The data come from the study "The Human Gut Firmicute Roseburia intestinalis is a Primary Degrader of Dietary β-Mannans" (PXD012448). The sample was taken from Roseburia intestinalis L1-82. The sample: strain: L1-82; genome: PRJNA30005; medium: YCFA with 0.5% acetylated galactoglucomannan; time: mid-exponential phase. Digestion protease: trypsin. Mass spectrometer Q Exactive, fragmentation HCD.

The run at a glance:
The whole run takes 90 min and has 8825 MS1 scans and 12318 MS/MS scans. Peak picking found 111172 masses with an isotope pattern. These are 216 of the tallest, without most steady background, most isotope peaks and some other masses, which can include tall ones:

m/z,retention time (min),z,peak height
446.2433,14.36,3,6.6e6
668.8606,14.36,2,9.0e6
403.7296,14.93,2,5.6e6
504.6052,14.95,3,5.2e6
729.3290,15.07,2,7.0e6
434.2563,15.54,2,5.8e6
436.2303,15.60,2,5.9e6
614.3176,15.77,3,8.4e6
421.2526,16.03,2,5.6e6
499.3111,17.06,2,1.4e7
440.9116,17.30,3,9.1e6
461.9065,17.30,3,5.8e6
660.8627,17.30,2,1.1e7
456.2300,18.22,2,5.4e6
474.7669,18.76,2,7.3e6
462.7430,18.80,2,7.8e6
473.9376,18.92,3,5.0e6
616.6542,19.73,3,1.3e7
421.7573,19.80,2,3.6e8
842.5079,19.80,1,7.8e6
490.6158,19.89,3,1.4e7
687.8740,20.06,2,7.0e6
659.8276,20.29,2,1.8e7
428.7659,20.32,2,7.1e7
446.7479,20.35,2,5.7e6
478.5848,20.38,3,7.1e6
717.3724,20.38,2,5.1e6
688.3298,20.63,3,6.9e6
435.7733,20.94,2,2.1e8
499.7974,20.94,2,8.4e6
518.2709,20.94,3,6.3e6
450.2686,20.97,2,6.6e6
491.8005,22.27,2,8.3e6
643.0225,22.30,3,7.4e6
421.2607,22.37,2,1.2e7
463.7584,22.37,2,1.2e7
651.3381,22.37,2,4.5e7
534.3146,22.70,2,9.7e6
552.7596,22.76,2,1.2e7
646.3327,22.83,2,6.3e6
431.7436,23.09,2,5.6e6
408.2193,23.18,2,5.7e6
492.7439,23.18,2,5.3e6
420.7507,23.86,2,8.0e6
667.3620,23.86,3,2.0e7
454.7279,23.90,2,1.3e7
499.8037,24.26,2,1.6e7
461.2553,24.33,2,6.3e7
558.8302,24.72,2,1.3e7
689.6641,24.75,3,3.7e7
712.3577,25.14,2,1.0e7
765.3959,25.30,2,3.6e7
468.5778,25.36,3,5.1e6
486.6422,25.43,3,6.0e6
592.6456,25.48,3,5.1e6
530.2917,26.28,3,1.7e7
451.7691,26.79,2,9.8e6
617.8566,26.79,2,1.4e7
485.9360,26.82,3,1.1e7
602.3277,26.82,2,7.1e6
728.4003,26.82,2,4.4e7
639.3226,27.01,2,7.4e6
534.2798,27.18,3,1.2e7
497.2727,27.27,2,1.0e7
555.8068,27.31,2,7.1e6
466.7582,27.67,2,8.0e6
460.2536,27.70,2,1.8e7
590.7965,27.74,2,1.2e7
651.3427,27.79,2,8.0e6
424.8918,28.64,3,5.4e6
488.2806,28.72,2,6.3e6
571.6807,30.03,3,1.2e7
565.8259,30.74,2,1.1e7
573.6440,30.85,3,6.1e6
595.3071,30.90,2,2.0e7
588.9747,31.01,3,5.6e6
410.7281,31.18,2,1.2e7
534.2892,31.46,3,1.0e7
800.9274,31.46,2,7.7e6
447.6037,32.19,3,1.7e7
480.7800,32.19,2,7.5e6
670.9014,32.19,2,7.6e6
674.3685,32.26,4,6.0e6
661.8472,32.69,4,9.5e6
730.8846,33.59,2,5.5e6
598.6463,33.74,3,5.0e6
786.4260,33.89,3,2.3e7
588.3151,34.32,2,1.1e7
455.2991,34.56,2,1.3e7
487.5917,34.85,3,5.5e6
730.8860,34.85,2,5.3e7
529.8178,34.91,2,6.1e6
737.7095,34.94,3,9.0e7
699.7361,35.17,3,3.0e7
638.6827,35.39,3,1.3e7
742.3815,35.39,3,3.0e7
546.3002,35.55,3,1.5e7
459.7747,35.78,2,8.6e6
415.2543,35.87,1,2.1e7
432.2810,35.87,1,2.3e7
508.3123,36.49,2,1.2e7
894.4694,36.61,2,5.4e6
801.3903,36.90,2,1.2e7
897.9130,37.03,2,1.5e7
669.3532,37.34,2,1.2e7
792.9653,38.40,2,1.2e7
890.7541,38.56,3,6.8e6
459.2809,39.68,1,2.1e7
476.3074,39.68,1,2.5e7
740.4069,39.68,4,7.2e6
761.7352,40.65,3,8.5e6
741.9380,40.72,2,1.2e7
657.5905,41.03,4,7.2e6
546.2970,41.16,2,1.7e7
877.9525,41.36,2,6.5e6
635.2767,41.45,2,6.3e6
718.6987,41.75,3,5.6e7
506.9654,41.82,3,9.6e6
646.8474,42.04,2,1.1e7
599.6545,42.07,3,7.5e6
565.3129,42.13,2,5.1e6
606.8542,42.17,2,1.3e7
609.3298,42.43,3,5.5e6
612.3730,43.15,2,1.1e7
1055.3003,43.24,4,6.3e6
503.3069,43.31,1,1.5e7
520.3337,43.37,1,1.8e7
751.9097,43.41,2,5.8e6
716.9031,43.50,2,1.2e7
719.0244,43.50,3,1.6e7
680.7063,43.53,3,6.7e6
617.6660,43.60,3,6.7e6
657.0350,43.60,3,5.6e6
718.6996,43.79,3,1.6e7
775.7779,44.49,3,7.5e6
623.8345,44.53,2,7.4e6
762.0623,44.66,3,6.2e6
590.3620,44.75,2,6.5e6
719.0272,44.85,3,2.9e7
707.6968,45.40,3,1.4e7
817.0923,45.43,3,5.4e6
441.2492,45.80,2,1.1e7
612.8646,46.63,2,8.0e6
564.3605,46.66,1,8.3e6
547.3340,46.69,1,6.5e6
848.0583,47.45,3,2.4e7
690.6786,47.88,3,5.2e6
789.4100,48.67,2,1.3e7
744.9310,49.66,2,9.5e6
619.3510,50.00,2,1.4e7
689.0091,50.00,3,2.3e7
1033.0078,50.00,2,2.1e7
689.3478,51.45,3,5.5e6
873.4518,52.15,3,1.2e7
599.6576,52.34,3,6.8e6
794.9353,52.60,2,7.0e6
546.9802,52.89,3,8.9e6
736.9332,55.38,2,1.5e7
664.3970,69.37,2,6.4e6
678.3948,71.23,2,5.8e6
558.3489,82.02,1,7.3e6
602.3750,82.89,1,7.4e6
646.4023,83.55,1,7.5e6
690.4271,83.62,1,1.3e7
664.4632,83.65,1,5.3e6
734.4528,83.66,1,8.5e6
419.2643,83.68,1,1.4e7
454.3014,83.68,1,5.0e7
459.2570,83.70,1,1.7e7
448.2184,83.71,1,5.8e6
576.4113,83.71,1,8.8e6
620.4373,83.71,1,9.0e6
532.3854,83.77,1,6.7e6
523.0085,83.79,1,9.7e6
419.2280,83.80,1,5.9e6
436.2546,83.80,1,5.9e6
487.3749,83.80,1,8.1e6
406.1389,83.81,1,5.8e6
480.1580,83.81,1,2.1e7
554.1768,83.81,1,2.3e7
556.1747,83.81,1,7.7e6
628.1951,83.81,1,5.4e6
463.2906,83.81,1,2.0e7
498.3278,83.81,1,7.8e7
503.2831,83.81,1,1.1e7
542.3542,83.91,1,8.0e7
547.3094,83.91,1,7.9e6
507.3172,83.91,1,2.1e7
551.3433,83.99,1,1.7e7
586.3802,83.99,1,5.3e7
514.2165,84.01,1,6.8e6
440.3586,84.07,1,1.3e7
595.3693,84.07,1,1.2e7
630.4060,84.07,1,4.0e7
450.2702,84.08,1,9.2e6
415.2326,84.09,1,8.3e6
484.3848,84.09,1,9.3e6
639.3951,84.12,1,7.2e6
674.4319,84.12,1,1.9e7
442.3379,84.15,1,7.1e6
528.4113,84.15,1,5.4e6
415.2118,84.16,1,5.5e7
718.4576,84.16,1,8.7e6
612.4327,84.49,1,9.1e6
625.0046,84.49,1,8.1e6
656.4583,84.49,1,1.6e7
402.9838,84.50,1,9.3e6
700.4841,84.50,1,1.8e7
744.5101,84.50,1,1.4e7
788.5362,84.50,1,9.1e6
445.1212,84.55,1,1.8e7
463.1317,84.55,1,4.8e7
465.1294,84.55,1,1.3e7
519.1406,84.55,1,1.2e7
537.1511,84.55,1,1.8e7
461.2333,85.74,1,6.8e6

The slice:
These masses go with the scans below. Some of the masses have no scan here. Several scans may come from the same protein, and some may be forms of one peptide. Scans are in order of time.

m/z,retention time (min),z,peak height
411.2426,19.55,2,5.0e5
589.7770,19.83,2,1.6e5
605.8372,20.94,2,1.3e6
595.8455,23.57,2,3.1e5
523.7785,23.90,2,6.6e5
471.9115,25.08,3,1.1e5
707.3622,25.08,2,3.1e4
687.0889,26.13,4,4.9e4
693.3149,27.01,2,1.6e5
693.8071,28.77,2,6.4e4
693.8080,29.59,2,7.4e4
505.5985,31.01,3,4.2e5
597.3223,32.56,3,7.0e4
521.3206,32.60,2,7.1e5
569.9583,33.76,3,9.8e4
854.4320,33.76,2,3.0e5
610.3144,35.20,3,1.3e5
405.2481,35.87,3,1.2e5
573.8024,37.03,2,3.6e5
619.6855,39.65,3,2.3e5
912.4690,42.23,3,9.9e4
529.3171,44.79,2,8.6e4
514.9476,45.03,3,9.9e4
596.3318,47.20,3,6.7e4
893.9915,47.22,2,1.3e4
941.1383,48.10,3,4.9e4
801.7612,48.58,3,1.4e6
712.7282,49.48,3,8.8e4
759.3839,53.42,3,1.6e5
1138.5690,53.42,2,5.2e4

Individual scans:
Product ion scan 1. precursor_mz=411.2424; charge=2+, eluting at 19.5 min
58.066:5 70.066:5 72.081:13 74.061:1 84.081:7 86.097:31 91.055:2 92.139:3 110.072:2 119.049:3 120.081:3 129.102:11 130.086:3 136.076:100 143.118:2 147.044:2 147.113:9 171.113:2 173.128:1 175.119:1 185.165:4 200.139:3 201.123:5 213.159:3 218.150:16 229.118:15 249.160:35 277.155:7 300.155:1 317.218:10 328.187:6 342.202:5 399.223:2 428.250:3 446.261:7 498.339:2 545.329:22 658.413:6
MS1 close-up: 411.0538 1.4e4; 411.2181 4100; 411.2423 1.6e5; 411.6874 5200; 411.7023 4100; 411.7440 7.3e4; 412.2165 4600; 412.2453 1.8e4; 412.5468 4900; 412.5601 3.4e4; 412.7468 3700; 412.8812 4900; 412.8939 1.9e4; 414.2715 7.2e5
Labelled peaks: [(147.113, "y1"), (218.150, "y2"), (317.218, "y3"), (446.261, "y4"), (545.329, "y5"), (658.413, "y6"), (277.155, "b2"), (129.102, "y1-H2O"), (130.086, "y1-NH3"), (200.139, "y2-H2O"), (201.123, "y2-NH3"), (428.250, "y4-H2O"), (249.160, "a2"), (143.118, "int(VA-CO)"), (171.113, "int(VA)"), (185.165, "int(LV-CO)"), (213.159, "int(LV)"), (229.118, "int(VE)"), (300.155, "int(EVA)"), (328.187, "int(VEV)"), (342.202, "int(LVE)"), (399.223, "int(VEVA)"), (72.081, "imm. V"), (84.081, "imm. K-NH3"), (86.097, "imm. L/I"), (136.076, "imm. Y")]
Proposed sequence: YLVEVAK
ID confidence: near certain, 99%
Source protein: Glucose-1-phosphate thymidylyltransferase (rfbA, C7G9J9)

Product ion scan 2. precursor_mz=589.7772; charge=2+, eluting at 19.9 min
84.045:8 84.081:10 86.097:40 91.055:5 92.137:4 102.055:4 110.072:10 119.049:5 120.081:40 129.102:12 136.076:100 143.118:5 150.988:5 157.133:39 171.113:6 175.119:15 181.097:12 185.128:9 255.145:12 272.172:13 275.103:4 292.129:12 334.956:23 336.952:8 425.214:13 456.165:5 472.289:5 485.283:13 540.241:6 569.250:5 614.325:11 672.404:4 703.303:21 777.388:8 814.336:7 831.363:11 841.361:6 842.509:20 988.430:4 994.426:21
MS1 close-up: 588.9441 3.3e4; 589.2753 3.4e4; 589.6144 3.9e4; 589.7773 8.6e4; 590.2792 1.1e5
Labelled peaks: [(175.119, "y1"), (425.214, "y3"), (540.241, "y4"), (703.303, "y5"), (831.363, "y6"), (994.426, "y7"), (185.128, "b2"), (814.336, "y6-NH3"), (157.133, "a2"), (292.129, "int(YQ)"), (84.045, "imm. Q-NH3"), (86.097, "imm. L/I"), (136.076, "imm. Y")]
Proposed sequence: AIYQYDYSR
ID confidence: near certain, 99%
Source protein: D-ribitol-5-phosphate phosphatase (RIL182_01634, C7G7Z5)

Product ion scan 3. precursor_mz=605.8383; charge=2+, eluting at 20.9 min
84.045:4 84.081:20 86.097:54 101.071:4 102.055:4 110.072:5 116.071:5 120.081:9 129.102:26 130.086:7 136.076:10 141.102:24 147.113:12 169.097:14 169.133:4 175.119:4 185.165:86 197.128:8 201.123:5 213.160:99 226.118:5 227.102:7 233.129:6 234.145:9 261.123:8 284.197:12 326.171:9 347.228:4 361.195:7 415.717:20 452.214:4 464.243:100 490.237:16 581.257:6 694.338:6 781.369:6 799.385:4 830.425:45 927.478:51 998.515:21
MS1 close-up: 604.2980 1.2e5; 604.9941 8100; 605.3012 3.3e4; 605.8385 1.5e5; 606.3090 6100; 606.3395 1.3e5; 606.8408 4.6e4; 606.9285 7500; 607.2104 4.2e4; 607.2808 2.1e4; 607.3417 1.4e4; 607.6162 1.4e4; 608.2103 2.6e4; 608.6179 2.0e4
Labelled peaks: nothing assigned
Proposed sequence: unknown

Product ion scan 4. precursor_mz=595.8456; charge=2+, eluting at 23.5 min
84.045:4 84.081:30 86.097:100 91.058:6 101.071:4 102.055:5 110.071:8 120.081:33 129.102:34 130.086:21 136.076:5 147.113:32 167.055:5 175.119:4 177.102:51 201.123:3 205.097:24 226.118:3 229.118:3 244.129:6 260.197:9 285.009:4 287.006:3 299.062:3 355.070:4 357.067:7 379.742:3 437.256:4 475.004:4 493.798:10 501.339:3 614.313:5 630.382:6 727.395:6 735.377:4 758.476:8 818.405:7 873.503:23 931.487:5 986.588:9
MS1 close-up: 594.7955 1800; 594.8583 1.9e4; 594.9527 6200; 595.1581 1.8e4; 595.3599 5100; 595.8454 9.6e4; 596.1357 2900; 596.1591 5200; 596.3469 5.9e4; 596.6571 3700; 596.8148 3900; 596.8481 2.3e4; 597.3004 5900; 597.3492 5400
Labelled peaks: [(147.113, "y1"), (260.197, "y2"), (501.339, "y4"), (630.382, "y5"), (758.476, "y6"), (379.742, "y6++"), (873.503, "y7"), (437.256, "y7++"), (986.588, "y8"), (493.798, "y8++"), (205.097, "b2"), (818.405, "b7"), (931.487, "b8"), (129.102, "y1-H2O"), (130.086, "y1-NH3"), (177.102, "a2"), (201.123, "int(ID-CO)"), (229.118, "int(ID)"), (244.129, "int(DK)"), (84.045, "imm. E-H2O"), (84.081, "imm. K-NH3"), (86.097, "imm. L/I"), (101.071, "imm. Q"), (102.055, "imm. E"), (120.081, "imm. F")]
Proposed sequence: GFIDKEQLLK
ID confidence: near certain, 99%
Source protein: Glucose-1-phosphate thymidylyltransferase (rfbA, C7G9J9)

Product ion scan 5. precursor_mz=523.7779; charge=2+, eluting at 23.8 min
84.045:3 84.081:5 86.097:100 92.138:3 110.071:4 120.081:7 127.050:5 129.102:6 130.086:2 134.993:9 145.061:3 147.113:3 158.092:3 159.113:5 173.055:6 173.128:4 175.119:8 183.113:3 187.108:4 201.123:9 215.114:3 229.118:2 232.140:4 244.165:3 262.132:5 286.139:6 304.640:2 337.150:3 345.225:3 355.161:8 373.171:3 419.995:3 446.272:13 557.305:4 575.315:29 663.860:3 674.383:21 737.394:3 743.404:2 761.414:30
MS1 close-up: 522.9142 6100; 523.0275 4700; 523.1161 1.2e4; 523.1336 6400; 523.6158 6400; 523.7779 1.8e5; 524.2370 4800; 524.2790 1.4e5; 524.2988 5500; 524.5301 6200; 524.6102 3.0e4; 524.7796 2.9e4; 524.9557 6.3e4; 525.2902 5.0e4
Labelled peaks: [(175.119, "y1"), (232.140, "y2"), (345.225, "y3"), (446.272, "y4"), (575.315, "y5"), (674.383, "y6"), (761.414, "y7"), (173.055, "b2"), (286.139, "b3"), (373.171, "b4"), (158.092, "y1-NH3"), (215.114, "y2-NH3"), (557.305, "y5-H2O"), (743.404, "y7-H2O"), (355.161, "b4-H2O"), (145.061, "a2"), (159.113, "int(SV-CO)"), (173.128, "int(LS-CO)"), (183.113, "int(LS-H2O)"), (187.108, "int(SV)"), (201.123, "int(LS)"), (229.118, "int(DL)"), (84.045, "imm. E-H2O"), (86.097, "imm. L/I")]
Proposed sequence: GDLSVETLGR
ID confidence: near certain, 99%
Source protein: Glucose-1-phosphate thymidylyltransferase (rfbA, C7G9J9)

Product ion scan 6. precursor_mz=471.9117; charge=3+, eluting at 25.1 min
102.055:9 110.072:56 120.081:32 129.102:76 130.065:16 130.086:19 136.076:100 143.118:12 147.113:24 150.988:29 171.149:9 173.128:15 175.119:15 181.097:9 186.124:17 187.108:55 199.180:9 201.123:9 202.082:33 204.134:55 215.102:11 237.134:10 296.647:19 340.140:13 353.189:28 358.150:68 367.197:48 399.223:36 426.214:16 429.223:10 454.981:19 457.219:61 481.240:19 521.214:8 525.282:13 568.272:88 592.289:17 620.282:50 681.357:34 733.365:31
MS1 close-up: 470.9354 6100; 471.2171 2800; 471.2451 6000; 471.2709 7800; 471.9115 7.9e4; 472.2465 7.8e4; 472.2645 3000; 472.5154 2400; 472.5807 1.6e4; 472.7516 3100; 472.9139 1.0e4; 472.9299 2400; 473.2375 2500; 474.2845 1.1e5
Labelled peaks: [(147.113, "y1"), (204.134, "y2"), (367.197, "y3"), (481.240, "y4"), (568.272, "y5"), (681.357, "y6"), (358.150, "b3"), (457.219, "b4"), (620.282, "b5"), (733.365, "b6"), (129.102, "y1-H2O"), (130.086, "y1-NH3"), (186.124, "y2-H2O"), (187.108, "y2-NH3"), (340.140, "b3-H2O"), (429.223, "a4"), (592.289, "a5"), (173.128, "int(LS-CO)"), (201.123, "int(LS)"), (202.082, "int(SN)"), (237.134, "int(HV)"), (110.072, "imm. H"), (136.076, "imm. Y")]
Proposed sequence: GYHVYILSNYGK
ID confidence: near certain, 99%
Source protein: D-ribitol-5-phosphate phosphatase (RIL182_01634, C7G7Z5)

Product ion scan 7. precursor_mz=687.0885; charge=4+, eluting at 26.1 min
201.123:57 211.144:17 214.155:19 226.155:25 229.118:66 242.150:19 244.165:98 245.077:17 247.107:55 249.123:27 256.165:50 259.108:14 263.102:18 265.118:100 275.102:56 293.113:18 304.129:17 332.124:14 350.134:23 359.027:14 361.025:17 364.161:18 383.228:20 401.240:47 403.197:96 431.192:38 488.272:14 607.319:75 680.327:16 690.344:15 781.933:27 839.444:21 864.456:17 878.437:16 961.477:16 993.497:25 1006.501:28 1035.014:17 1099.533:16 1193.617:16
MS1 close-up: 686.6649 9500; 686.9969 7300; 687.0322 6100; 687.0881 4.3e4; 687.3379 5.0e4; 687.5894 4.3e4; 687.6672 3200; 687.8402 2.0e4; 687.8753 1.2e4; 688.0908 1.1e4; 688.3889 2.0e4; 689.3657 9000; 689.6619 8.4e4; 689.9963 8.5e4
Labelled peaks: [(244.165, "y2"), (607.319, "y5"), (864.456, "y7"), (993.497, "y8"), (1193.617, "y10"), (781.933, "y14++"), (839.444, "y15++"), (961.477, "y17++"), (1035.014, "y18++"), (690.344, "y18+++"), (1099.533, "y19++"), (293.113, "b2"), (350.134, "b3"), (226.155, "y2-H2O"), (275.102, "b2-H2O"), (332.124, "b3-H2O"), (431.192, "b4-H2O"), (265.118, "a2"), (201.123, "int(LS)"), (229.118, "int(VE)"), (245.077, "int(DE)"), (256.165, "int(GVV)"), (263.102, "int(FD)"), (364.161, "int(PEH)")]
Proposed sequence: EYGVVEFDEN[Deamidated]GKALSIEEKPEHPK
ID confidence: near certain, 98%
Source protein: Glucose-1-phosphate thymidylyltransferase (rfbA, C7G9J9)

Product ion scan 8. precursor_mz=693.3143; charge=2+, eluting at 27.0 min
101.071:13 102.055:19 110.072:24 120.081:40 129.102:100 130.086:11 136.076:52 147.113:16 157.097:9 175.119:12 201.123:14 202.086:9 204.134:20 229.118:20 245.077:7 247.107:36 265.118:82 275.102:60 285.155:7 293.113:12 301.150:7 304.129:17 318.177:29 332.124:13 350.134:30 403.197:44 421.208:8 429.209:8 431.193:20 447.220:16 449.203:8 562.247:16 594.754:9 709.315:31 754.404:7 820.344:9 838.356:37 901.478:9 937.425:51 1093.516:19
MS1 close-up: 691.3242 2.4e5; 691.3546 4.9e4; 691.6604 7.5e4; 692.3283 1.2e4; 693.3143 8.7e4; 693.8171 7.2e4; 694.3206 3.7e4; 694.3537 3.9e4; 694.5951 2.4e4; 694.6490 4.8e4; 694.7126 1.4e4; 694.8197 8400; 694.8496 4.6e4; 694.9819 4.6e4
Labelled peaks: [(147.113, "y1"), (204.134, "y2"), (318.177, "y3"), (447.220, "y4"), (562.247, "y5"), (709.315, "y6"), (838.356, "y7"), (937.425, "y8"), (1093.516, "y10"), (293.113, "b2"), (350.134, "b3"), (449.203, "b4"), (129.102, "y1-H2O"), (130.086, "y1-NH3"), (301.150, "y3-NH3"), (429.209, "y4-H2O"), (820.344, "y7-H2O"), (275.102, "b2-H2O"), (332.124, "b3-H2O"), (431.193, "b4-H2O"), (102.055, "a1"), (265.118, "a2"), (421.208, "a4"), (157.097, "int(GV)"), (201.123, "int(VE-CO)"), (229.118, "int(VE)"), (245.077, "int(DE)"), (120.081, "imm. F"), (136.076, "imm. Y")]
Proposed sequence: EYGVVEFDENGK
ID confidence: near certain, 99%
Source protein: Glucose-1-phosphate thymidylyltransferase (rfbA, C7G9J9)

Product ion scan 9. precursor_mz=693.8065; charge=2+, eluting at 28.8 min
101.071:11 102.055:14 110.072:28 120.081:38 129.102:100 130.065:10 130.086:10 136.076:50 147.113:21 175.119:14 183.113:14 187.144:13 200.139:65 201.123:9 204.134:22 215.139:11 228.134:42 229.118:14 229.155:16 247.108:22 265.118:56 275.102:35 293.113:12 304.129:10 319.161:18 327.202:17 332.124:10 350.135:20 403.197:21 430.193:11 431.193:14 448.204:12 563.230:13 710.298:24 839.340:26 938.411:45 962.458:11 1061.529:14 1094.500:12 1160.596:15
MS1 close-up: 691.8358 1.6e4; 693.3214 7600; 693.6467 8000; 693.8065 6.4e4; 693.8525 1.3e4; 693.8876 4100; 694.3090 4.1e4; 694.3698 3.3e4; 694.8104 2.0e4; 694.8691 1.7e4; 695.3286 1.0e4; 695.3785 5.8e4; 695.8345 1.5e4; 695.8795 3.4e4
Relative to scan 8, the neutral mass is about 0.98 Da heavier. The peaks in common include that scan's b2, b3, y1 and y2. Moved by the same mass: scan 8's y3 to 319.161, y4 to 448.204, y5 to 563.230, y6 to 710.298, y7 to 839.340.
Labelled peaks: [(147.113, "y1"), (204.134, "y2"), (319.161, "y3"), (448.204, "y4"), (563.230, "y5"), (710.298, "y6"), (839.340, "y7"), (938.411, "y8"), (1094.500, "y10"), (293.113, "b2"), (350.135, "b3"), (129.102, "y1-H2O"), (130.086, "y1-NH3"), (430.193, "y4-H2O"), (275.102, "b2-H2O"), (332.124, "b3-H2O"), (431.193, "b4-H2O"), (102.055, "a1"), (265.118, "a2"), (201.123, "int(VE-CO)"), (229.118, "int(VE)"), (120.081, "imm. F"), (136.076, "imm. Y")]
Proposed sequence: EYGVVEFDEN[Deamidated]GK
ID confidence: near certain, 99%
Source protein: Glucose-1-phosphate thymidylyltransferase (rfbA, C7G9J9)

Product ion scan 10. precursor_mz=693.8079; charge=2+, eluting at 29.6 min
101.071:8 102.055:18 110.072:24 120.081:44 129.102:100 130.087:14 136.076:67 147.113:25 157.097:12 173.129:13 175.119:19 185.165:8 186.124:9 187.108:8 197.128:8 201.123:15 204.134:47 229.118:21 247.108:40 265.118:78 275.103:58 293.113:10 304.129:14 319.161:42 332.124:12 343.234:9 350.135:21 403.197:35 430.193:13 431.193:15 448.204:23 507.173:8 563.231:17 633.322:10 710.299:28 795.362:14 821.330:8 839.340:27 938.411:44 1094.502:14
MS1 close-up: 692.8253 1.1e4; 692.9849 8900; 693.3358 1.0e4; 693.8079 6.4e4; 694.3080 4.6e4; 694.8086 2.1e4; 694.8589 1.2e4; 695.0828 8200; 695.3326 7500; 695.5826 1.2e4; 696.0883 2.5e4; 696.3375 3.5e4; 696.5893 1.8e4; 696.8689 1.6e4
The same precursor as scan 9. Shared peaks include scan 9's y2, y3, y4, y5, y6, y7, y8 and y10.
Labelled peaks: [(147.113, "y1"), (204.134, "y2"), (319.161, "y3"), (448.204, "y4"), (563.231, "y5"), (710.299, "y6"), (839.340, "y7"), (938.411, "y8"), (1094.502, "y10"), (293.113, "b2"), (350.135, "b3"), (129.102, "y1-H2O"), (130.087, "y1-NH3"), (186.124, "y2-H2O"), (187.108, "y2-NH3"), (430.193, "y4-H2O"), (821.330, "y7-H2O"), (275.103, "b2-H2O"), (332.124, "b3-H2O"), (431.193, "b4-H2O"), (102.055, "a1"), (265.118, "a2"), (157.097, "int(GV)"), (201.123, "int(VE-CO)"), (229.118, "int(VE)"), (507.173, "int(FDEN[Deamidated])"), (120.081, "imm. F"), (136.076, "imm. Y")]
Proposed sequence: EYGVVEFDEN[Deamidated]GK
ID confidence: near certain, 99%
Source protein: Glucose-1-phosphate thymidylyltransferase (rfbA, C7G9J9)

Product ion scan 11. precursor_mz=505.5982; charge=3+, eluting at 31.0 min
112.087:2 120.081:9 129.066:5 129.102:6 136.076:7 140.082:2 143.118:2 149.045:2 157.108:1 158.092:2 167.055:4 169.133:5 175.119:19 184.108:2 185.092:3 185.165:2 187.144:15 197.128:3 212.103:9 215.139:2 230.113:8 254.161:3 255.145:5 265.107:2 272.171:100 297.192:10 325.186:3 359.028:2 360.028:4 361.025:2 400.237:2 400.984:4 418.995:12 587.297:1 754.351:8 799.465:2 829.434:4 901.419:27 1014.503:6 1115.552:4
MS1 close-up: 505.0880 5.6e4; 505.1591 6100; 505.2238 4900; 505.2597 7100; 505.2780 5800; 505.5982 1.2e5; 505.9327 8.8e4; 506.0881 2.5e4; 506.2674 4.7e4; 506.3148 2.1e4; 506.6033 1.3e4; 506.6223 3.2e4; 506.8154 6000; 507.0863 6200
Labelled peaks: [(175.119, "y1"), (272.171, "y2"), (129.066, "b2"), (230.113, "b3"), (157.108, "y1-H2O"), (158.092, "y1-NH3"), (254.161, "y2-H2O"), (255.145, "y2-NH3"), (212.103, "b3-H2O"), (325.186, "b4-H2O"), (187.144, "int(TI-CO)"), (197.128, "int(TI-H2O)"), (215.139, "int(TI)"), (112.087, "imm. R-NH3"), (120.081, "imm. F"), (136.076, "imm. Y")]
Proposed sequence: GATIFGYYVRDPR
ID confidence: likely, 80%
Source protein: Glucose-1-phosphate thymidylyltransferase (rfbA, C7G9J9), if the peptide is right

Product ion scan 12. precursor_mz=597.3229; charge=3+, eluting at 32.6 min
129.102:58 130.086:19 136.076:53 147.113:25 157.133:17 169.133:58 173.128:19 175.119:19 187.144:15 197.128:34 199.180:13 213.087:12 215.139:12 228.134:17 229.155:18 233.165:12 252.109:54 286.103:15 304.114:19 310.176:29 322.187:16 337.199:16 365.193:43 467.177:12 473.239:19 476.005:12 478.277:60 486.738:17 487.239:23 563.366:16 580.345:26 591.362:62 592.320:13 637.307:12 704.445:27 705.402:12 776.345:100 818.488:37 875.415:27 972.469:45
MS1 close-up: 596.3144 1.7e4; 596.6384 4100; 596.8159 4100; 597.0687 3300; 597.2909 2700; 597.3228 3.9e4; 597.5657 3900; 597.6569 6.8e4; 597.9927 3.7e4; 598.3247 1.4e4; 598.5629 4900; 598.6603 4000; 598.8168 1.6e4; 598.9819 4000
Labelled peaks: [(147.113, "y1"), (310.176, "y2"), (473.239, "y3"), (776.345, "y6"), (875.415, "y7"), (972.469, "y8"), (486.738, "y8++"), (252.109, "b3"), (365.193, "b4"), (478.277, "b5"), (591.362, "b6"), (704.445, "b7"), (818.488, "b8"), (129.102, "y1-H2O"), (130.086, "y1-NH3"), (337.199, "a4"), (563.366, "a6"), (169.133, "int(PV-CO)"), (197.128, "int(PV)"), (228.134, "int(LN)"), (286.103, "int(SSE-H2O)"), (304.114, "int(SSE)"), (467.177, "int(SSEY)"), (136.076, "imm. Y")]
Proposed sequence: GGHIILLNPVSSEYYK
ID confidence: near certain, 99%
Source protein: 1-(5-phosphoribosyl)-5-[(5-phosphoribosylamino)methylideneamino]imidazole-4-carboxamide isomerase (hisA, C7GAD9)

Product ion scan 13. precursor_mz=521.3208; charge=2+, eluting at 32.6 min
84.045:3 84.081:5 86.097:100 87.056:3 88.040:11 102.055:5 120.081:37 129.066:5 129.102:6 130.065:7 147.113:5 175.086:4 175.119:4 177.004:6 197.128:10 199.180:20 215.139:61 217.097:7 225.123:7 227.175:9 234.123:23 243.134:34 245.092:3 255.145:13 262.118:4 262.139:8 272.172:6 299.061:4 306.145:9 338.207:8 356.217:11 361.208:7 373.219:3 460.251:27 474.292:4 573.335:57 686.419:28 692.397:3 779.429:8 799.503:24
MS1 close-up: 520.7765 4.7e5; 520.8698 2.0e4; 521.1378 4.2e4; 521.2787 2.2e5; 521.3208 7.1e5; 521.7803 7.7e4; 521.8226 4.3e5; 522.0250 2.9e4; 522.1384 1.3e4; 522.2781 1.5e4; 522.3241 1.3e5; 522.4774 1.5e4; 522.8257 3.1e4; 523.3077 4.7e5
Labelled peaks: [(175.119, "y1"), (272.172, "y2"), (373.219, "y3"), (460.251, "y4"), (573.335, "y5"), (686.419, "y6"), (799.503, "y7"), (243.134, "b2"), (356.217, "b3"), (255.145, "y2-NH3"), (225.123, "b2-H2O"), (338.207, "b3-H2O"), (102.055, "a1"), (215.139, "a2"), (199.180, "int(IL-CO)"), (227.175, "int(IL)"), (84.045, "imm. E-H2O"), (86.097, "imm. L/I")]
Proposed sequence: EILIISTPR
ID confidence: near certain, 99%
Source protein: Glucose-1-phosphate thymidylyltransferase (rfbA, C7G9J9)
Further peaks fit a co-eluting peptide: NFSAFIVDK (2+, m/z 520.78): y1 147.113, b2 262.118, y2 262.139, y3 361.208, y4 474.292, y6 692.397, y7 779.429

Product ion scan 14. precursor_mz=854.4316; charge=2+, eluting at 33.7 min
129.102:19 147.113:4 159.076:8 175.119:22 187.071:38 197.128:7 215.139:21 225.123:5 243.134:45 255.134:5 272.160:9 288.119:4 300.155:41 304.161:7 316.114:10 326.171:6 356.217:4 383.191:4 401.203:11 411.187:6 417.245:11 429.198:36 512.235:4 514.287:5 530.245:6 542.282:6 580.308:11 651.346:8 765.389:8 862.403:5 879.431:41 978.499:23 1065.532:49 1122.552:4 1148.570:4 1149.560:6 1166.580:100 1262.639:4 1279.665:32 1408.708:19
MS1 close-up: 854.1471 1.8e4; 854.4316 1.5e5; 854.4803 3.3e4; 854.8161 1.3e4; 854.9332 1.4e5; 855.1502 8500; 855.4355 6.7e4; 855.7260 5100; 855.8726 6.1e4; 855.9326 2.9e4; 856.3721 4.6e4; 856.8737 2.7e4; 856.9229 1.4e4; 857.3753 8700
Labelled peaks: [(175.119, "y1"), (304.161, "y2"), (417.245, "y3"), (580.308, "y4"), (651.346, "y5"), (765.389, "y6"), (879.431, "y7"), (978.499, "y8"), (1065.532, "y9"), (1166.580, "y10"), (1279.665, "y11"), (1408.708, "y12"), (187.071, "b2"), (300.155, "b3"), (429.198, "b4"), (542.282, "b5"), (862.403, "y7-NH3"), (1148.570, "y10-H2O"), (1149.560, "y10-NH3"), (1262.639, "y11-NH3"), (411.187, "b4-H2O"), (159.076, "a2"), (272.160, "a3"), (401.203, "a4"), (514.287, "a5"), (197.128, "int(IT-H2O)"), (215.139, "int(IT)"), (225.123, "int(EI-H2O)"), (243.134, "int(EI)"), (356.217, "int(IEI)")]
Proposed sequence: GEIEITSVNNAYLER
ID confidence: near certain, 99%
Source protein: Glucose-1-phosphate thymidylyltransferase (rfbA, C7G9J9)

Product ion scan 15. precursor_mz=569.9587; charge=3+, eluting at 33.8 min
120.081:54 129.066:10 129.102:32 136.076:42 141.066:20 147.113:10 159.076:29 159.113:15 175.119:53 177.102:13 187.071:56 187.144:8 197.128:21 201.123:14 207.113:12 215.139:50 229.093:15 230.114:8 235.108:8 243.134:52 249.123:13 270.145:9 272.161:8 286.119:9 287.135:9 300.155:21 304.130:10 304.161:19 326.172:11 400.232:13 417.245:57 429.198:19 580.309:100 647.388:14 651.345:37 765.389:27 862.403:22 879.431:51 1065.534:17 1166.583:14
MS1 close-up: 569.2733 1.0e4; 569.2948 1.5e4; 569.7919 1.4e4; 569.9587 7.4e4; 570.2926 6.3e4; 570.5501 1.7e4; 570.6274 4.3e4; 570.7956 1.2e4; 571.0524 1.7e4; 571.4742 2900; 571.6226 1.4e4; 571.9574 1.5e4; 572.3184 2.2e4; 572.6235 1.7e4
The same neutral mass as scan 14, in a different charge state and at about the same time. Shared peaks include scan 14's y2, y3, y4, y5, y6, y7, y9 and y10.
Labelled peaks: [(175.119, "y1"), (304.161, "y2"), (417.245, "y3"), (580.309, "y4"), (651.345, "y5"), (765.389, "y6"), (879.431, "y7"), (1065.534, "y9"), (1166.583, "y10"), (187.071, "b2"), (300.155, "b3"), (429.198, "b4"), (287.135, "y2-NH3"), (862.403, "y7-NH3"), (159.076, "a2"), (272.161, "a3"), (187.144, "int(IT-CO)"), (197.128, "int(IT-H2O)"), (207.113, "int(AY-CO)"), (215.139, "int(IT)"), (229.093, "int(NN)"), (235.108, "int(AY)"), (243.134, "int(EI)"), (136.076, "imm. Y")]
Proposed sequence: GEIEITSVNNAYLER
ID confidence: near certain, 99%
Source protein: Glucose-1-phosphate thymidylyltransferase (rfbA, C7G9J9)

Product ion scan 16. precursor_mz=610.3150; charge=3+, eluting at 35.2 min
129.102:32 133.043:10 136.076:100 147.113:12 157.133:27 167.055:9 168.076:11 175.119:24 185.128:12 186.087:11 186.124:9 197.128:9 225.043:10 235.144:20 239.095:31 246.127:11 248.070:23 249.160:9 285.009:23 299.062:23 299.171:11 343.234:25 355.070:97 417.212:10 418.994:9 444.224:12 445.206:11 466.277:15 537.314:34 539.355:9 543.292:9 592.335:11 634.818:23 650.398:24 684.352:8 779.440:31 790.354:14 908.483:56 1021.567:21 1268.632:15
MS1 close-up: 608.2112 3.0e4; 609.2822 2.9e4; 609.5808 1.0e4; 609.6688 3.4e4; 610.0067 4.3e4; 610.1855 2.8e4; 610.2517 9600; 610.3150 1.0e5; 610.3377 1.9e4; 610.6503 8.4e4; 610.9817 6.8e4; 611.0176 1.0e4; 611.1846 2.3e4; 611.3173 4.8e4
Labelled peaks: [(175.119, "y1"), (466.277, "y3"), (537.314, "y4"), (650.398, "y5"), (779.440, "y6"), (908.483, "y7"), (1021.567, "y8"), (1268.632, "y10"), (634.818, "y10++"), (684.352, "y11++"), (186.087, "b2"), (299.171, "b3"), (168.076, "b2-H2O"), (444.224, "b4-H2O"), (445.206, "b4-NH3"), (543.292, "b5-H2O"), (790.354, "b7-H2O"), (157.133, "int(IA-CO)"), (185.128, "int(IA)"), (248.070, "int(SC[Carbamidomethyl])"), (133.043, "imm. C(cam)"), (136.076, "imm. Y")]
Proposed sequence: QGLYVSC[Carbamidomethyl]IEEIAYKR
ID confidence: near certain, 99%
Source protein: Glucose-1-phosphate thymidylyltransferase (rfbA, C7G9J9)

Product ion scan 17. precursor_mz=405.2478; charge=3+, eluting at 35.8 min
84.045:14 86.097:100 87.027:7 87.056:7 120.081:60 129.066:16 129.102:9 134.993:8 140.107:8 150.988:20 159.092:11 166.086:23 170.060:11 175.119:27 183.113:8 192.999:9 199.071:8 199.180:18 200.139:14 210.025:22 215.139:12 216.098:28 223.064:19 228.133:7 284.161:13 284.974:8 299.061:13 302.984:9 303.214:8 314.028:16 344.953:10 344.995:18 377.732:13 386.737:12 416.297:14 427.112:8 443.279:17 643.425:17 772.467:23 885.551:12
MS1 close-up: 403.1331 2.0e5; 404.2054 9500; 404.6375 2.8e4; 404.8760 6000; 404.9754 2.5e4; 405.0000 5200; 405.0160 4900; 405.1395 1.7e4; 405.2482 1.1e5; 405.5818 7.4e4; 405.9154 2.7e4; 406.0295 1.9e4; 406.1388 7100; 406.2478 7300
Labelled peaks: [(175.119, "y1"), (303.214, "y2"), (416.297, "y3"), (643.425, "y5"), (772.467, "y6"), (386.737, "y6++"), (885.551, "y7"), (443.279, "y7++"), (216.098, "b2"), (200.139, "y3-NH3++"), (377.732, "y6-H2O++"), (199.071, "b2-NH3"), (228.133, "int(NI)"), (84.045, "imm. E-H2O"), (86.097, "imm. L/I"), (87.056, "imm. N")]
Proposed sequence: TNILENLLKR
ID confidence: near certain, 99%
Source protein: Histidinol dehydrogenase (hisD, C7G7R8)

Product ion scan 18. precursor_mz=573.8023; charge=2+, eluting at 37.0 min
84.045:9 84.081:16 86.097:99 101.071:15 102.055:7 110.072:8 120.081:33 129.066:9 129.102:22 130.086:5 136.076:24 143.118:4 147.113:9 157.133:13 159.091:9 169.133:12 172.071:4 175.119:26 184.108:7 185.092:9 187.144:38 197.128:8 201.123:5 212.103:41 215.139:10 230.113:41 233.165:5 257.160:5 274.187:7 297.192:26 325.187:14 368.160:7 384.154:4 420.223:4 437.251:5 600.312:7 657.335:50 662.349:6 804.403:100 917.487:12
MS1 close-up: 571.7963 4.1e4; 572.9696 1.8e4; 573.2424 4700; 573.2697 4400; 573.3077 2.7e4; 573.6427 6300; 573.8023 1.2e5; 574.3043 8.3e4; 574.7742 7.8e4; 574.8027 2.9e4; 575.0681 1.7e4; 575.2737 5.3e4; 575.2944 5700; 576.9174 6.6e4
Labelled peaks: [(175.119, "y1"), (274.187, "y2"), (437.251, "y3"), (600.312, "y4"), (657.335, "y5"), (804.403, "y6"), (917.487, "y7"), (129.066, "b2"), (230.113, "b3"), (257.160, "y2-NH3"), (420.223, "y3-NH3"), (212.103, "b3-H2O"), (325.187, "b4-H2O"), (101.071, "a2"), (187.144, "int(TI-CO)"), (197.128, "int(TI-H2O)"), (215.139, "int(TI)"), (368.160, "int(FGY)"), (384.154, "int(GYY)"), (86.097, "imm. L/I"), (120.081, "imm. F"), (136.076, "imm. Y")]
Proposed sequence: GATIFGYYVR
ID confidence: near certain, 99%
Source protein: Glucose-1-phosphate thymidylyltransferase (rfbA, C7G9J9)

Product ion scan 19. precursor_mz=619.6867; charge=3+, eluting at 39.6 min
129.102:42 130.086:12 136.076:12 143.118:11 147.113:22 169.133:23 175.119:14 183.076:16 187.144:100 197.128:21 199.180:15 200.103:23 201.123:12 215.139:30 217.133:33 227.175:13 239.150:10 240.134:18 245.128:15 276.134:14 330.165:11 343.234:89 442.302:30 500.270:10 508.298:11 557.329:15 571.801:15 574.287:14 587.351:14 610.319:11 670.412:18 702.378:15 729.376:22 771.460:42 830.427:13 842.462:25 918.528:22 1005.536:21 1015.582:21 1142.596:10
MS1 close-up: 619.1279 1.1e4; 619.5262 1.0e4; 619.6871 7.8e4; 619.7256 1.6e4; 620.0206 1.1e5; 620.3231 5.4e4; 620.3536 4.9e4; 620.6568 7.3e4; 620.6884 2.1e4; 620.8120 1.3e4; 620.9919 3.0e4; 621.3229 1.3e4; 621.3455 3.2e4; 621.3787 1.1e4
Labelled peaks: [(147.113, "y1"), (343.234, "y3"), (442.302, "y4"), (557.329, "y5"), (670.412, "y6"), (771.460, "y7"), (918.528, "y8"), (1015.582, "y9"), (508.298, "y9++"), (215.139, "b2"), (729.376, "b6"), (842.462, "b7"), (129.102, "y1-H2O"), (130.086, "y1-NH3"), (197.128, "b2-H2O"), (187.144, "a2"), (217.133, "int(PF-CO)"), (245.128, "int(PF)"), (330.165, "int(TLD)"), (500.270, "int(KEEL)"), (574.287, "int(PFTLD)")]
Proposed sequence: TIQKEELPFTLDVPVK
ID confidence: near certain, 99%
Source protein: Repeat protein (ROSINTL182_09311, C7GH90)

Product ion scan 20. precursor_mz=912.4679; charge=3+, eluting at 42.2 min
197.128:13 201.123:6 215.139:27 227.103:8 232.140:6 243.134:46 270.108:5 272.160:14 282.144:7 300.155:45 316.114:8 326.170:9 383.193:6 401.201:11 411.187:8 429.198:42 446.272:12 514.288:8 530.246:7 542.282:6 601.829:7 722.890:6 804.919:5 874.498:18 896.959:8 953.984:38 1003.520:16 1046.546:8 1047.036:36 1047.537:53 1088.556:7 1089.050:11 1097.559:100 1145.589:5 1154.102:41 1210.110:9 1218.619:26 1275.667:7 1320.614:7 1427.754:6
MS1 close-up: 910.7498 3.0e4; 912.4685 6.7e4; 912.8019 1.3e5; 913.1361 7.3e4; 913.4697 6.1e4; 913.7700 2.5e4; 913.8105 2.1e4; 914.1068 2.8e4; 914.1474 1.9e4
Relative to scan 14, this peptide measures about 1027.53 Da heavier. The peaks in common include scan 14's b3, b4 and b5.
Labelled peaks: [(232.140, "y2"), (446.272, "y4"), (874.498, "y8"), (1046.546, "y10"), (601.829, "y11++"), (722.890, "y13++"), (896.959, "y16++"), (953.984, "y17++"), (1003.520, "y18++"), (1047.036, "y19++"), (1097.559, "y20++"), (1154.102, "y21++"), (1218.619, "y22++"), (300.155, "b3"), (429.198, "b4"), (542.282, "b5"), (1427.754, "y13-NH3"), (1088.556, "y20-H2O++"), (1089.050, "y20-NH3++"), (1145.589, "y21-NH3++"), (1210.110, "y22-NH3++"), (282.144, "b3-H2O"), (411.187, "b4-H2O"), (272.160, "a3"), (401.201, "a4"), (514.288, "a5"), (197.128, "int(IT-H2O)"), (201.123, "int(LS)"), (215.139, "int(IT)"), (243.134, "int(EI)"), (1047.537, "y19++ iso1")]
Proposed sequence: GEIEITSVNNAYLERGDLSVETLGR
ID confidence: near certain, 99%
Source protein: Glucose-1-phosphate thymidylyltransferase (rfbA, C7G9J9)

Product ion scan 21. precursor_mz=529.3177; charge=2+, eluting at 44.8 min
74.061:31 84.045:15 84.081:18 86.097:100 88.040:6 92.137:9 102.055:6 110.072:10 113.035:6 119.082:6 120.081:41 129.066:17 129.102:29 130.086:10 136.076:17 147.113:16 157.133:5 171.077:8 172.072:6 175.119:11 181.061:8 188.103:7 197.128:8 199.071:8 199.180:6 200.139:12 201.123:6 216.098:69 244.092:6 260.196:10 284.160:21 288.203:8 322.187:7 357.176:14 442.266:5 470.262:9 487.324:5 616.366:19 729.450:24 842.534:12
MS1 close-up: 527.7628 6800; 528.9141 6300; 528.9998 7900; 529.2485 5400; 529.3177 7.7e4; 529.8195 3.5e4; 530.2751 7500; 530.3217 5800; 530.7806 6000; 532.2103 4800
Against scan 17, the neutral mass is about 156.10 Da lighter. The peaks in common include scan 17's b2. Shifted by that mass: that scan's y2 to 147.113 (y1 here), y3 to 260.196 (y2 here), y5 to 487.324 (y4 here), y6 to 616.366 (y5 here), y7 to 729.450 (y6 here).
Labelled peaks: [(147.113, "y1"), (260.196, "y2"), (487.324, "y4"), (616.366, "y5"), (729.450, "y6"), (842.534, "y7"), (216.098, "b2"), (442.266, "b4"), (129.102, "y1-H2O"), (130.086, "y1-NH3"), (199.071, "b2-NH3"), (74.061, "a1"), (188.103, "a2"), (244.092, "int(EN)"), (357.176, "int(LEN)"), (470.262, "int(NILE)"), (84.045, "imm. E-H2O"), (84.081, "imm. K-NH3"), (86.097, "imm. L/I"), (102.055, "imm. E")]
Proposed sequence: TNILENLLK
ID confidence: near certain, 99%
Source protein: Histidinol dehydrogenase (hisD, C7G7R8)

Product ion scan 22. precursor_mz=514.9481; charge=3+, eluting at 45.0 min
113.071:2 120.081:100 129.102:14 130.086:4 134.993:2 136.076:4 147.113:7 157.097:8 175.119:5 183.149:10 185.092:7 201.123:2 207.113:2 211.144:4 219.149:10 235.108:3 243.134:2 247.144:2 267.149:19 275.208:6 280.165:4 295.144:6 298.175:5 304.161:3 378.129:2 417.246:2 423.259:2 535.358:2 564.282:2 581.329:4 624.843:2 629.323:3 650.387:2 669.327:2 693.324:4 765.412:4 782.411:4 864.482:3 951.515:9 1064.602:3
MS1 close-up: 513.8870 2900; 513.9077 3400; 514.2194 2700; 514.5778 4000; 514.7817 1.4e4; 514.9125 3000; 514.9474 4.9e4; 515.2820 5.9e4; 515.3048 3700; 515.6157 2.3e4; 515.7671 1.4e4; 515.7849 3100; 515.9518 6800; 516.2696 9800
Labelled peaks: [(147.113, "y1"), (275.208, "y2"), (535.358, "y4"), (650.387, "y5"), (765.412, "y6"), (864.482, "y7"), (951.515, "y8"), (1064.602, "y9"), (581.329, "y10++"), (624.843, "y11++"), (295.144, "b2"), (129.102, "y1-H2O"), (130.086, "y1-NH3"), (267.149, "a2"), (157.097, "int(SP-CO)"), (183.149, "int(PL-CO)"), (185.092, "int(SP)"), (201.123, "int(LS)"), (207.113, "int(FS-CO)"), (211.144, "int(PL)"), (235.108, "int(FS)"), (280.165, "int(SPL-H2O)"), (298.175, "int(SPL)"), (378.129, "int(DDF)"), (120.081, "imm. F")]
Proposed sequence: FFSPLSVDDFIKK
ID confidence: near certain, 99%
Source protein: Histidinol dehydrogenase (hisD, C7G7R8)

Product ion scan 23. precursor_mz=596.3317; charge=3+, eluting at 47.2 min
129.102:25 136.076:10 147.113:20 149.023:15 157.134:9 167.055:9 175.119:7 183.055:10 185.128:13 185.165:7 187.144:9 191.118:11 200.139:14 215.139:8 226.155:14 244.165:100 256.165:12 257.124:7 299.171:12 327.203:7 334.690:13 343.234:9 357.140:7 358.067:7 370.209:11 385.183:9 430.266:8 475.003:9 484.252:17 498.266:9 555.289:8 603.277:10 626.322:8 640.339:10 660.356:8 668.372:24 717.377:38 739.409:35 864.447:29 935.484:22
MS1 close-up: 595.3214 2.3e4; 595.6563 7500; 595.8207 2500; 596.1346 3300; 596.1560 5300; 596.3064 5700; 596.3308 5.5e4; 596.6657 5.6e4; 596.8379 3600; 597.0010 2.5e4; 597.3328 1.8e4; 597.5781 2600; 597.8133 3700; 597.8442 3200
Labelled peaks: [(147.113, "y1"), (244.165, "y2"), (343.234, "y3"), (430.266, "y4"), (660.356, "y6"), (717.377, "y7"), (864.447, "y8"), (935.484, "y9"), (484.252, "b6"), (668.372, "b8"), (739.409, "b9"), (226.155, "y2-H2O"), (129.102, "a2"), (157.134, "int(AI-CO)"), (185.128, "int(AI)"), (256.165, "int(AIA)"), (257.124, "int(GAQ)"), (327.203, "int(AIAA)")]
Proposed sequence: VGGAQAIAALAFGTESVPK
ID confidence: near certain, 99%
Source protein: Histidinol dehydrogenase (hisD, C7G7R8)

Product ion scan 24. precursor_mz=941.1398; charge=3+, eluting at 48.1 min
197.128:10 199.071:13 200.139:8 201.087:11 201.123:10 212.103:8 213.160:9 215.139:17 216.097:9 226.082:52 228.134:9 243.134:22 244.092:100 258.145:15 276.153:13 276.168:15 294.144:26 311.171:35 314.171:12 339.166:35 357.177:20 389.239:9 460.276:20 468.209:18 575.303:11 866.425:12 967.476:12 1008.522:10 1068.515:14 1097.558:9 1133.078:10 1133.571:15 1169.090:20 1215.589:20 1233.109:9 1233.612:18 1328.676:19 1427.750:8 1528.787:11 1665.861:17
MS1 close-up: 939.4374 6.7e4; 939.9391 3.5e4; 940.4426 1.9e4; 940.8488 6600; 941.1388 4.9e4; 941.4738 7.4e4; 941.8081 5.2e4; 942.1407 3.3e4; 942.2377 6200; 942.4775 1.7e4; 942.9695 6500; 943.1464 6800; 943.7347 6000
Labelled peaks: [(276.153, "y2"), (389.239, "y3"), (460.276, "y4"), (575.303, "y5"), (866.425, "y7"), (967.476, "y8"), (1068.515, "y9"), (1215.589, "y10"), (1328.676, "y11"), (1427.750, "y12"), (1528.787, "y13"), (1665.861, "y14"), (1097.558, "y19++"), (1133.078, "y20++"), (1233.109, "y22++"), (244.092, "b2"), (357.177, "b3"), (258.145, "y2-H2O"), (226.082, "b2-H2O"), (339.166, "b3-H2O"), (468.209, "b4-H2O"), (216.097, "a2"), (200.139, "int(NI-CO)"), (201.087, "int(EA)"), (201.123, "int(TV)"), (213.160, "int(VL)"), (215.139, "int(IE-CO)"), (228.134, "int(NI)"), (243.134, "int(IE)"), (314.171, "int(IEA)"), (1133.571, "y20++ iso1"), (1233.612, "y22++ iso1")]
Proposed sequence: ENIEAAETQGIHTVLFTTYQDALEK
ID confidence: near certain, 99%
Source protein: D-ribitol-5-phosphate phosphatase (RIL182_01634, C7G7Z5)

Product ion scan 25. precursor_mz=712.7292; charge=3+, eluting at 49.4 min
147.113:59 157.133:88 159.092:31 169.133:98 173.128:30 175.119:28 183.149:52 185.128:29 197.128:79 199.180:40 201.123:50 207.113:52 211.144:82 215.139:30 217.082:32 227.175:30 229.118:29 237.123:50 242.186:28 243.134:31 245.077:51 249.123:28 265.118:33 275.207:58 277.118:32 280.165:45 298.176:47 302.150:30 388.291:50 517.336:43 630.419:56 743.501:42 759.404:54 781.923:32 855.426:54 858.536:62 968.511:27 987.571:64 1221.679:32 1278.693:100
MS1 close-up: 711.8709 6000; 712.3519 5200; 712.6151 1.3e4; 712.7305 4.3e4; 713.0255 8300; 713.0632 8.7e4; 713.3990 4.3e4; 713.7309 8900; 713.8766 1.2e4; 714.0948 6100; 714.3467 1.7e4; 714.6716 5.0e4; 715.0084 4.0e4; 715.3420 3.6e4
Labelled peaks: [(147.113, "y1"), (275.207, "y2"), (388.291, "y3"), (517.336, "y4"), (630.419, "y5"), (743.501, "y6"), (858.536, "y7"), (987.571, "y8"), (1221.679, "y10"), (1278.693, "y11"), (781.923, "y15++"), (211.144, "b2"), (759.404, "b8"), (183.149, "a2"), (169.133, "int(PV-CO)"), (173.128, "int(VT-CO)"), (197.128, "int(PV)"), (199.180, "int(LL-CO)"), (201.123, "int(VT)"), (215.139, "int(LE-CO)"), (217.082, "int(ED-CO)"), (227.175, "int(LL)"), (229.118, "int(DL)"), (237.123, "int(TY-CO)"), (242.186, "int(LK)"), (243.134, "int(LE)"), (245.077, "int(ED)"), (249.123, "int(FE-CO)"), (265.118, "int(TY)"), (277.118, "int(FE)"), (280.165, "int(PVT-H2O)"), (298.176, "int(PVT)")]
Proposed sequence: IPVTYAGGVGSFEDLLELKK
ID confidence: near certain, 99%
Source protein: 1-(5-phosphoribosyl)-5-[(5-phosphoribosylamino)methylideneamino]imidazole-4-carboxamide isomerase (hisA, C7GAD9)

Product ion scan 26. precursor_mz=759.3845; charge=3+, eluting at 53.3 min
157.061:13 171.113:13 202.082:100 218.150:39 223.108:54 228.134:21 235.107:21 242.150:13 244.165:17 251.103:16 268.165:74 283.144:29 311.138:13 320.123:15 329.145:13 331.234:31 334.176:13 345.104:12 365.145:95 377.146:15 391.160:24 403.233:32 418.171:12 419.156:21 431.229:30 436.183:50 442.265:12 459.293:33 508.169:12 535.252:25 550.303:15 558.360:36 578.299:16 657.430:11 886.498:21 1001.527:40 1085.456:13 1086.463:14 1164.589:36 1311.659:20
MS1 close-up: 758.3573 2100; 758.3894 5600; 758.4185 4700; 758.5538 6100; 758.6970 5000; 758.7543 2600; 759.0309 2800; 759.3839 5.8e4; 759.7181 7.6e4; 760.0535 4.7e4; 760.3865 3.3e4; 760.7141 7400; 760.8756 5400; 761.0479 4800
Labelled peaks: [(218.150, "y2"), (331.234, "y3"), (459.293, "y4"), (558.360, "y5"), (657.430, "y6"), (886.498, "y8"), (1001.527, "y9"), (1164.589, "y10"), (1311.659, "y11"), (202.082, "b2"), (365.145, "b3"), (436.183, "b4"), (535.252, "b5"), (442.265, "y4-NH3"), (418.171, "b4-H2O"), (419.156, "b4-NH3"), (171.113, "int(AV)"), (228.134, "int(VQ)"), (235.107, "int(YA)"), (242.150, "int(QI)"), (268.165, "int(AVP)"), (283.144, "int(YF-CO)"), (311.138, "int(YF)"), (329.145, "int(NDV)"), (334.176, "int(YAV)"), (345.104, "int(DND)"), (431.229, "int(YAVP)"), (508.169, "int(YDND)"), (578.299, "int(PGLYF)")]
Proposed sequence: SNYAVPGLYFYDNDVVQIAK
ID confidence: near certain, 99%
Source protein: Glucose-1-phosphate thymidylyltransferase (rfbA, C7G9J9)

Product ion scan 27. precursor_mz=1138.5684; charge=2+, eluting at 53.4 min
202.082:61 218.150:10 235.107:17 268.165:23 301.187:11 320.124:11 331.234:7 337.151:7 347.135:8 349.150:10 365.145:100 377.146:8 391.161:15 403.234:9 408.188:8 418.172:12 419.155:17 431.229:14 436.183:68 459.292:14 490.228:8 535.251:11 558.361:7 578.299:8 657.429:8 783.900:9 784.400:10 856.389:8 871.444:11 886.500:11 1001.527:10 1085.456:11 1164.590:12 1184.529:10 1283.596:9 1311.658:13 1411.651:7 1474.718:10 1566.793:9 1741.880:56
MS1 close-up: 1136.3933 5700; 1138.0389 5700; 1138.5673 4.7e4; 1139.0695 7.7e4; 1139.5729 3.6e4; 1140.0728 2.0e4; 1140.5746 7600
The same neutral mass as scan 26, in a different charge state and at about the same time. Recurring here: that scan's y3, y4, y5, y6, y8, y9, y10 and y11.
Labelled peaks: [(218.150, "y2"), (331.234, "y3"), (459.292, "y4"), (558.361, "y5"), (657.429, "y6"), (886.500, "y8"), (1001.527, "y9"), (1164.590, "y10"), (1311.658, "y11"), (1474.718, "y12"), (1741.880, "y15"), (871.444, "y15++"), (202.082, "b2"), (365.145, "b3"), (436.183, "b4"), (535.251, "b5"), (347.135, "b3-H2O"), (418.172, "b4-H2O"), (419.155, "b4-NH3"), (784.400, "b8-H2O"), (337.151, "a3"), (408.188, "a4"), (235.107, "int(YA)"), (268.165, "int(AVP)"), (349.150, "int(NYA)"), (431.229, "int(YAVP)"), (578.299, "int(PGLYF)")]
Proposed sequence: SNYAVPGLYFYDNDVVQIAK
ID confidence: near certain, 99%
Source protein: Glucose-1-phosphate thymidylyltransferase (rfbA, C7G9J9)

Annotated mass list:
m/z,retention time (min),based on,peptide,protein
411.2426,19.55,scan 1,YLVEVAK,rfbA
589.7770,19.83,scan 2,AIYQYDYSR,D-ribitol-5-phosphate phosphatase (C7G7Z5)
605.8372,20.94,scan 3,unassigned,-
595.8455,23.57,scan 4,GFIDKEQLLK,rfbA
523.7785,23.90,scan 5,GDLSVETLGR,rfbA
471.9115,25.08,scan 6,GYHVYILSNYGK,D-ribitol-5-phosphate phosphatase (C7G7Z5)
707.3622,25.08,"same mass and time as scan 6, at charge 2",GYHVYILSNYGK,D-ribitol-5-phosphate phosphatase (C7G7Z5)
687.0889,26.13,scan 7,EYGVVEFDEN[Deamidated]GKALSIEEKPEHPK,rfbA
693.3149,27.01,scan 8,EYGVVEFDENGK,rfbA
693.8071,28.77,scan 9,EYGVVEFDEN[Deamidated]GK,rfbA
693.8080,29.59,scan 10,EYGVVEFDEN[Deamidated]GK,rfbA
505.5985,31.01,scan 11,GATIFGYYVRDPR (uncertain),"rfbA, if the peptide is right"
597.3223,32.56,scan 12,GGHIILLNPVSSEYYK,hisA
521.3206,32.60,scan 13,EILIISTPR,rfbA
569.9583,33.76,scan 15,GEIEITSVNNAYLER,rfbA
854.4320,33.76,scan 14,GEIEITSVNNAYLER,rfbA
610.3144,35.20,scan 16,QGLYVSC[Carbamidomethyl]IEEIAYKR,rfbA
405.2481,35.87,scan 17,TNILENLLKR,hisD
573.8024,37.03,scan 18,GATIFGYYVR,rfbA
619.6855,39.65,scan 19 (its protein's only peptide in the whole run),TIQKEELPFTLDVPVK,Repeat protein (C7GH90) (rests on one peptide)
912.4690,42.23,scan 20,GEIEITSVNNAYLERGDLSVETLGR,rfbA
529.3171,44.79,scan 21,TNILENLLK,hisD
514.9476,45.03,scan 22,FFSPLSVDDFIKK,hisD
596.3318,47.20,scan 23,VGGAQAIAALAFGTESVPK,hisD
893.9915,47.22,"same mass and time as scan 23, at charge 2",VGGAQAIAALAFGTESVPK,hisD
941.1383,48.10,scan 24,ENIEAAETQGIHTVLFTTYQDALEK,D-ribitol-5-phosphate phosphatase (C7G7Z5)
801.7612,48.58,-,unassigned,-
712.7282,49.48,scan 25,IPVTYAGGVGSFEDLLELKK,hisA
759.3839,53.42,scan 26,SNYAVPGLYFYDNDVVQIAK,rfbA
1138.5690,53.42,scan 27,SNYAVPGLYFYDNDVVQIAK,rfbA

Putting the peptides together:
- Scans 1, 4, 5, 7, 8, 9, 10, 13, 14, 15, 16, 18, 20, 26 and 27: 11 peptides of Glucose-1-phosphate thymidylyltransferase (rfbA, C7G9J9). These scans cover residues 48-56, 132-141, 145-188, 196-220, 247-271 and 284-290 of its 292 residues. Scan 11 may belong here too.
- Scans 2, 6 and 24: 3 peptides of D-ribitol-5-phosphate phosphatase (RIL182_01634, C7G7Z5). These scans cover residues 83-91, 101-112 and 169-193 of its 200 residues.
- Scans 12 and 25: 2 peptides of 1-(5-phosphoribosyl)-5-[(5-phosphoribosylamino)methylideneamino]imidazole-4-carboxamide isomerase (hisA, C7GAD9). These scans cover residues 53-68 and 207-226 of its 259 residues.
- Scans 17, 21, 22 and 23: 4 peptides of Histidinol dehydrogenase (hisD, C7G7R8). These scans cover residues 12-21, 187-205 and 378-390 of its 430 residues.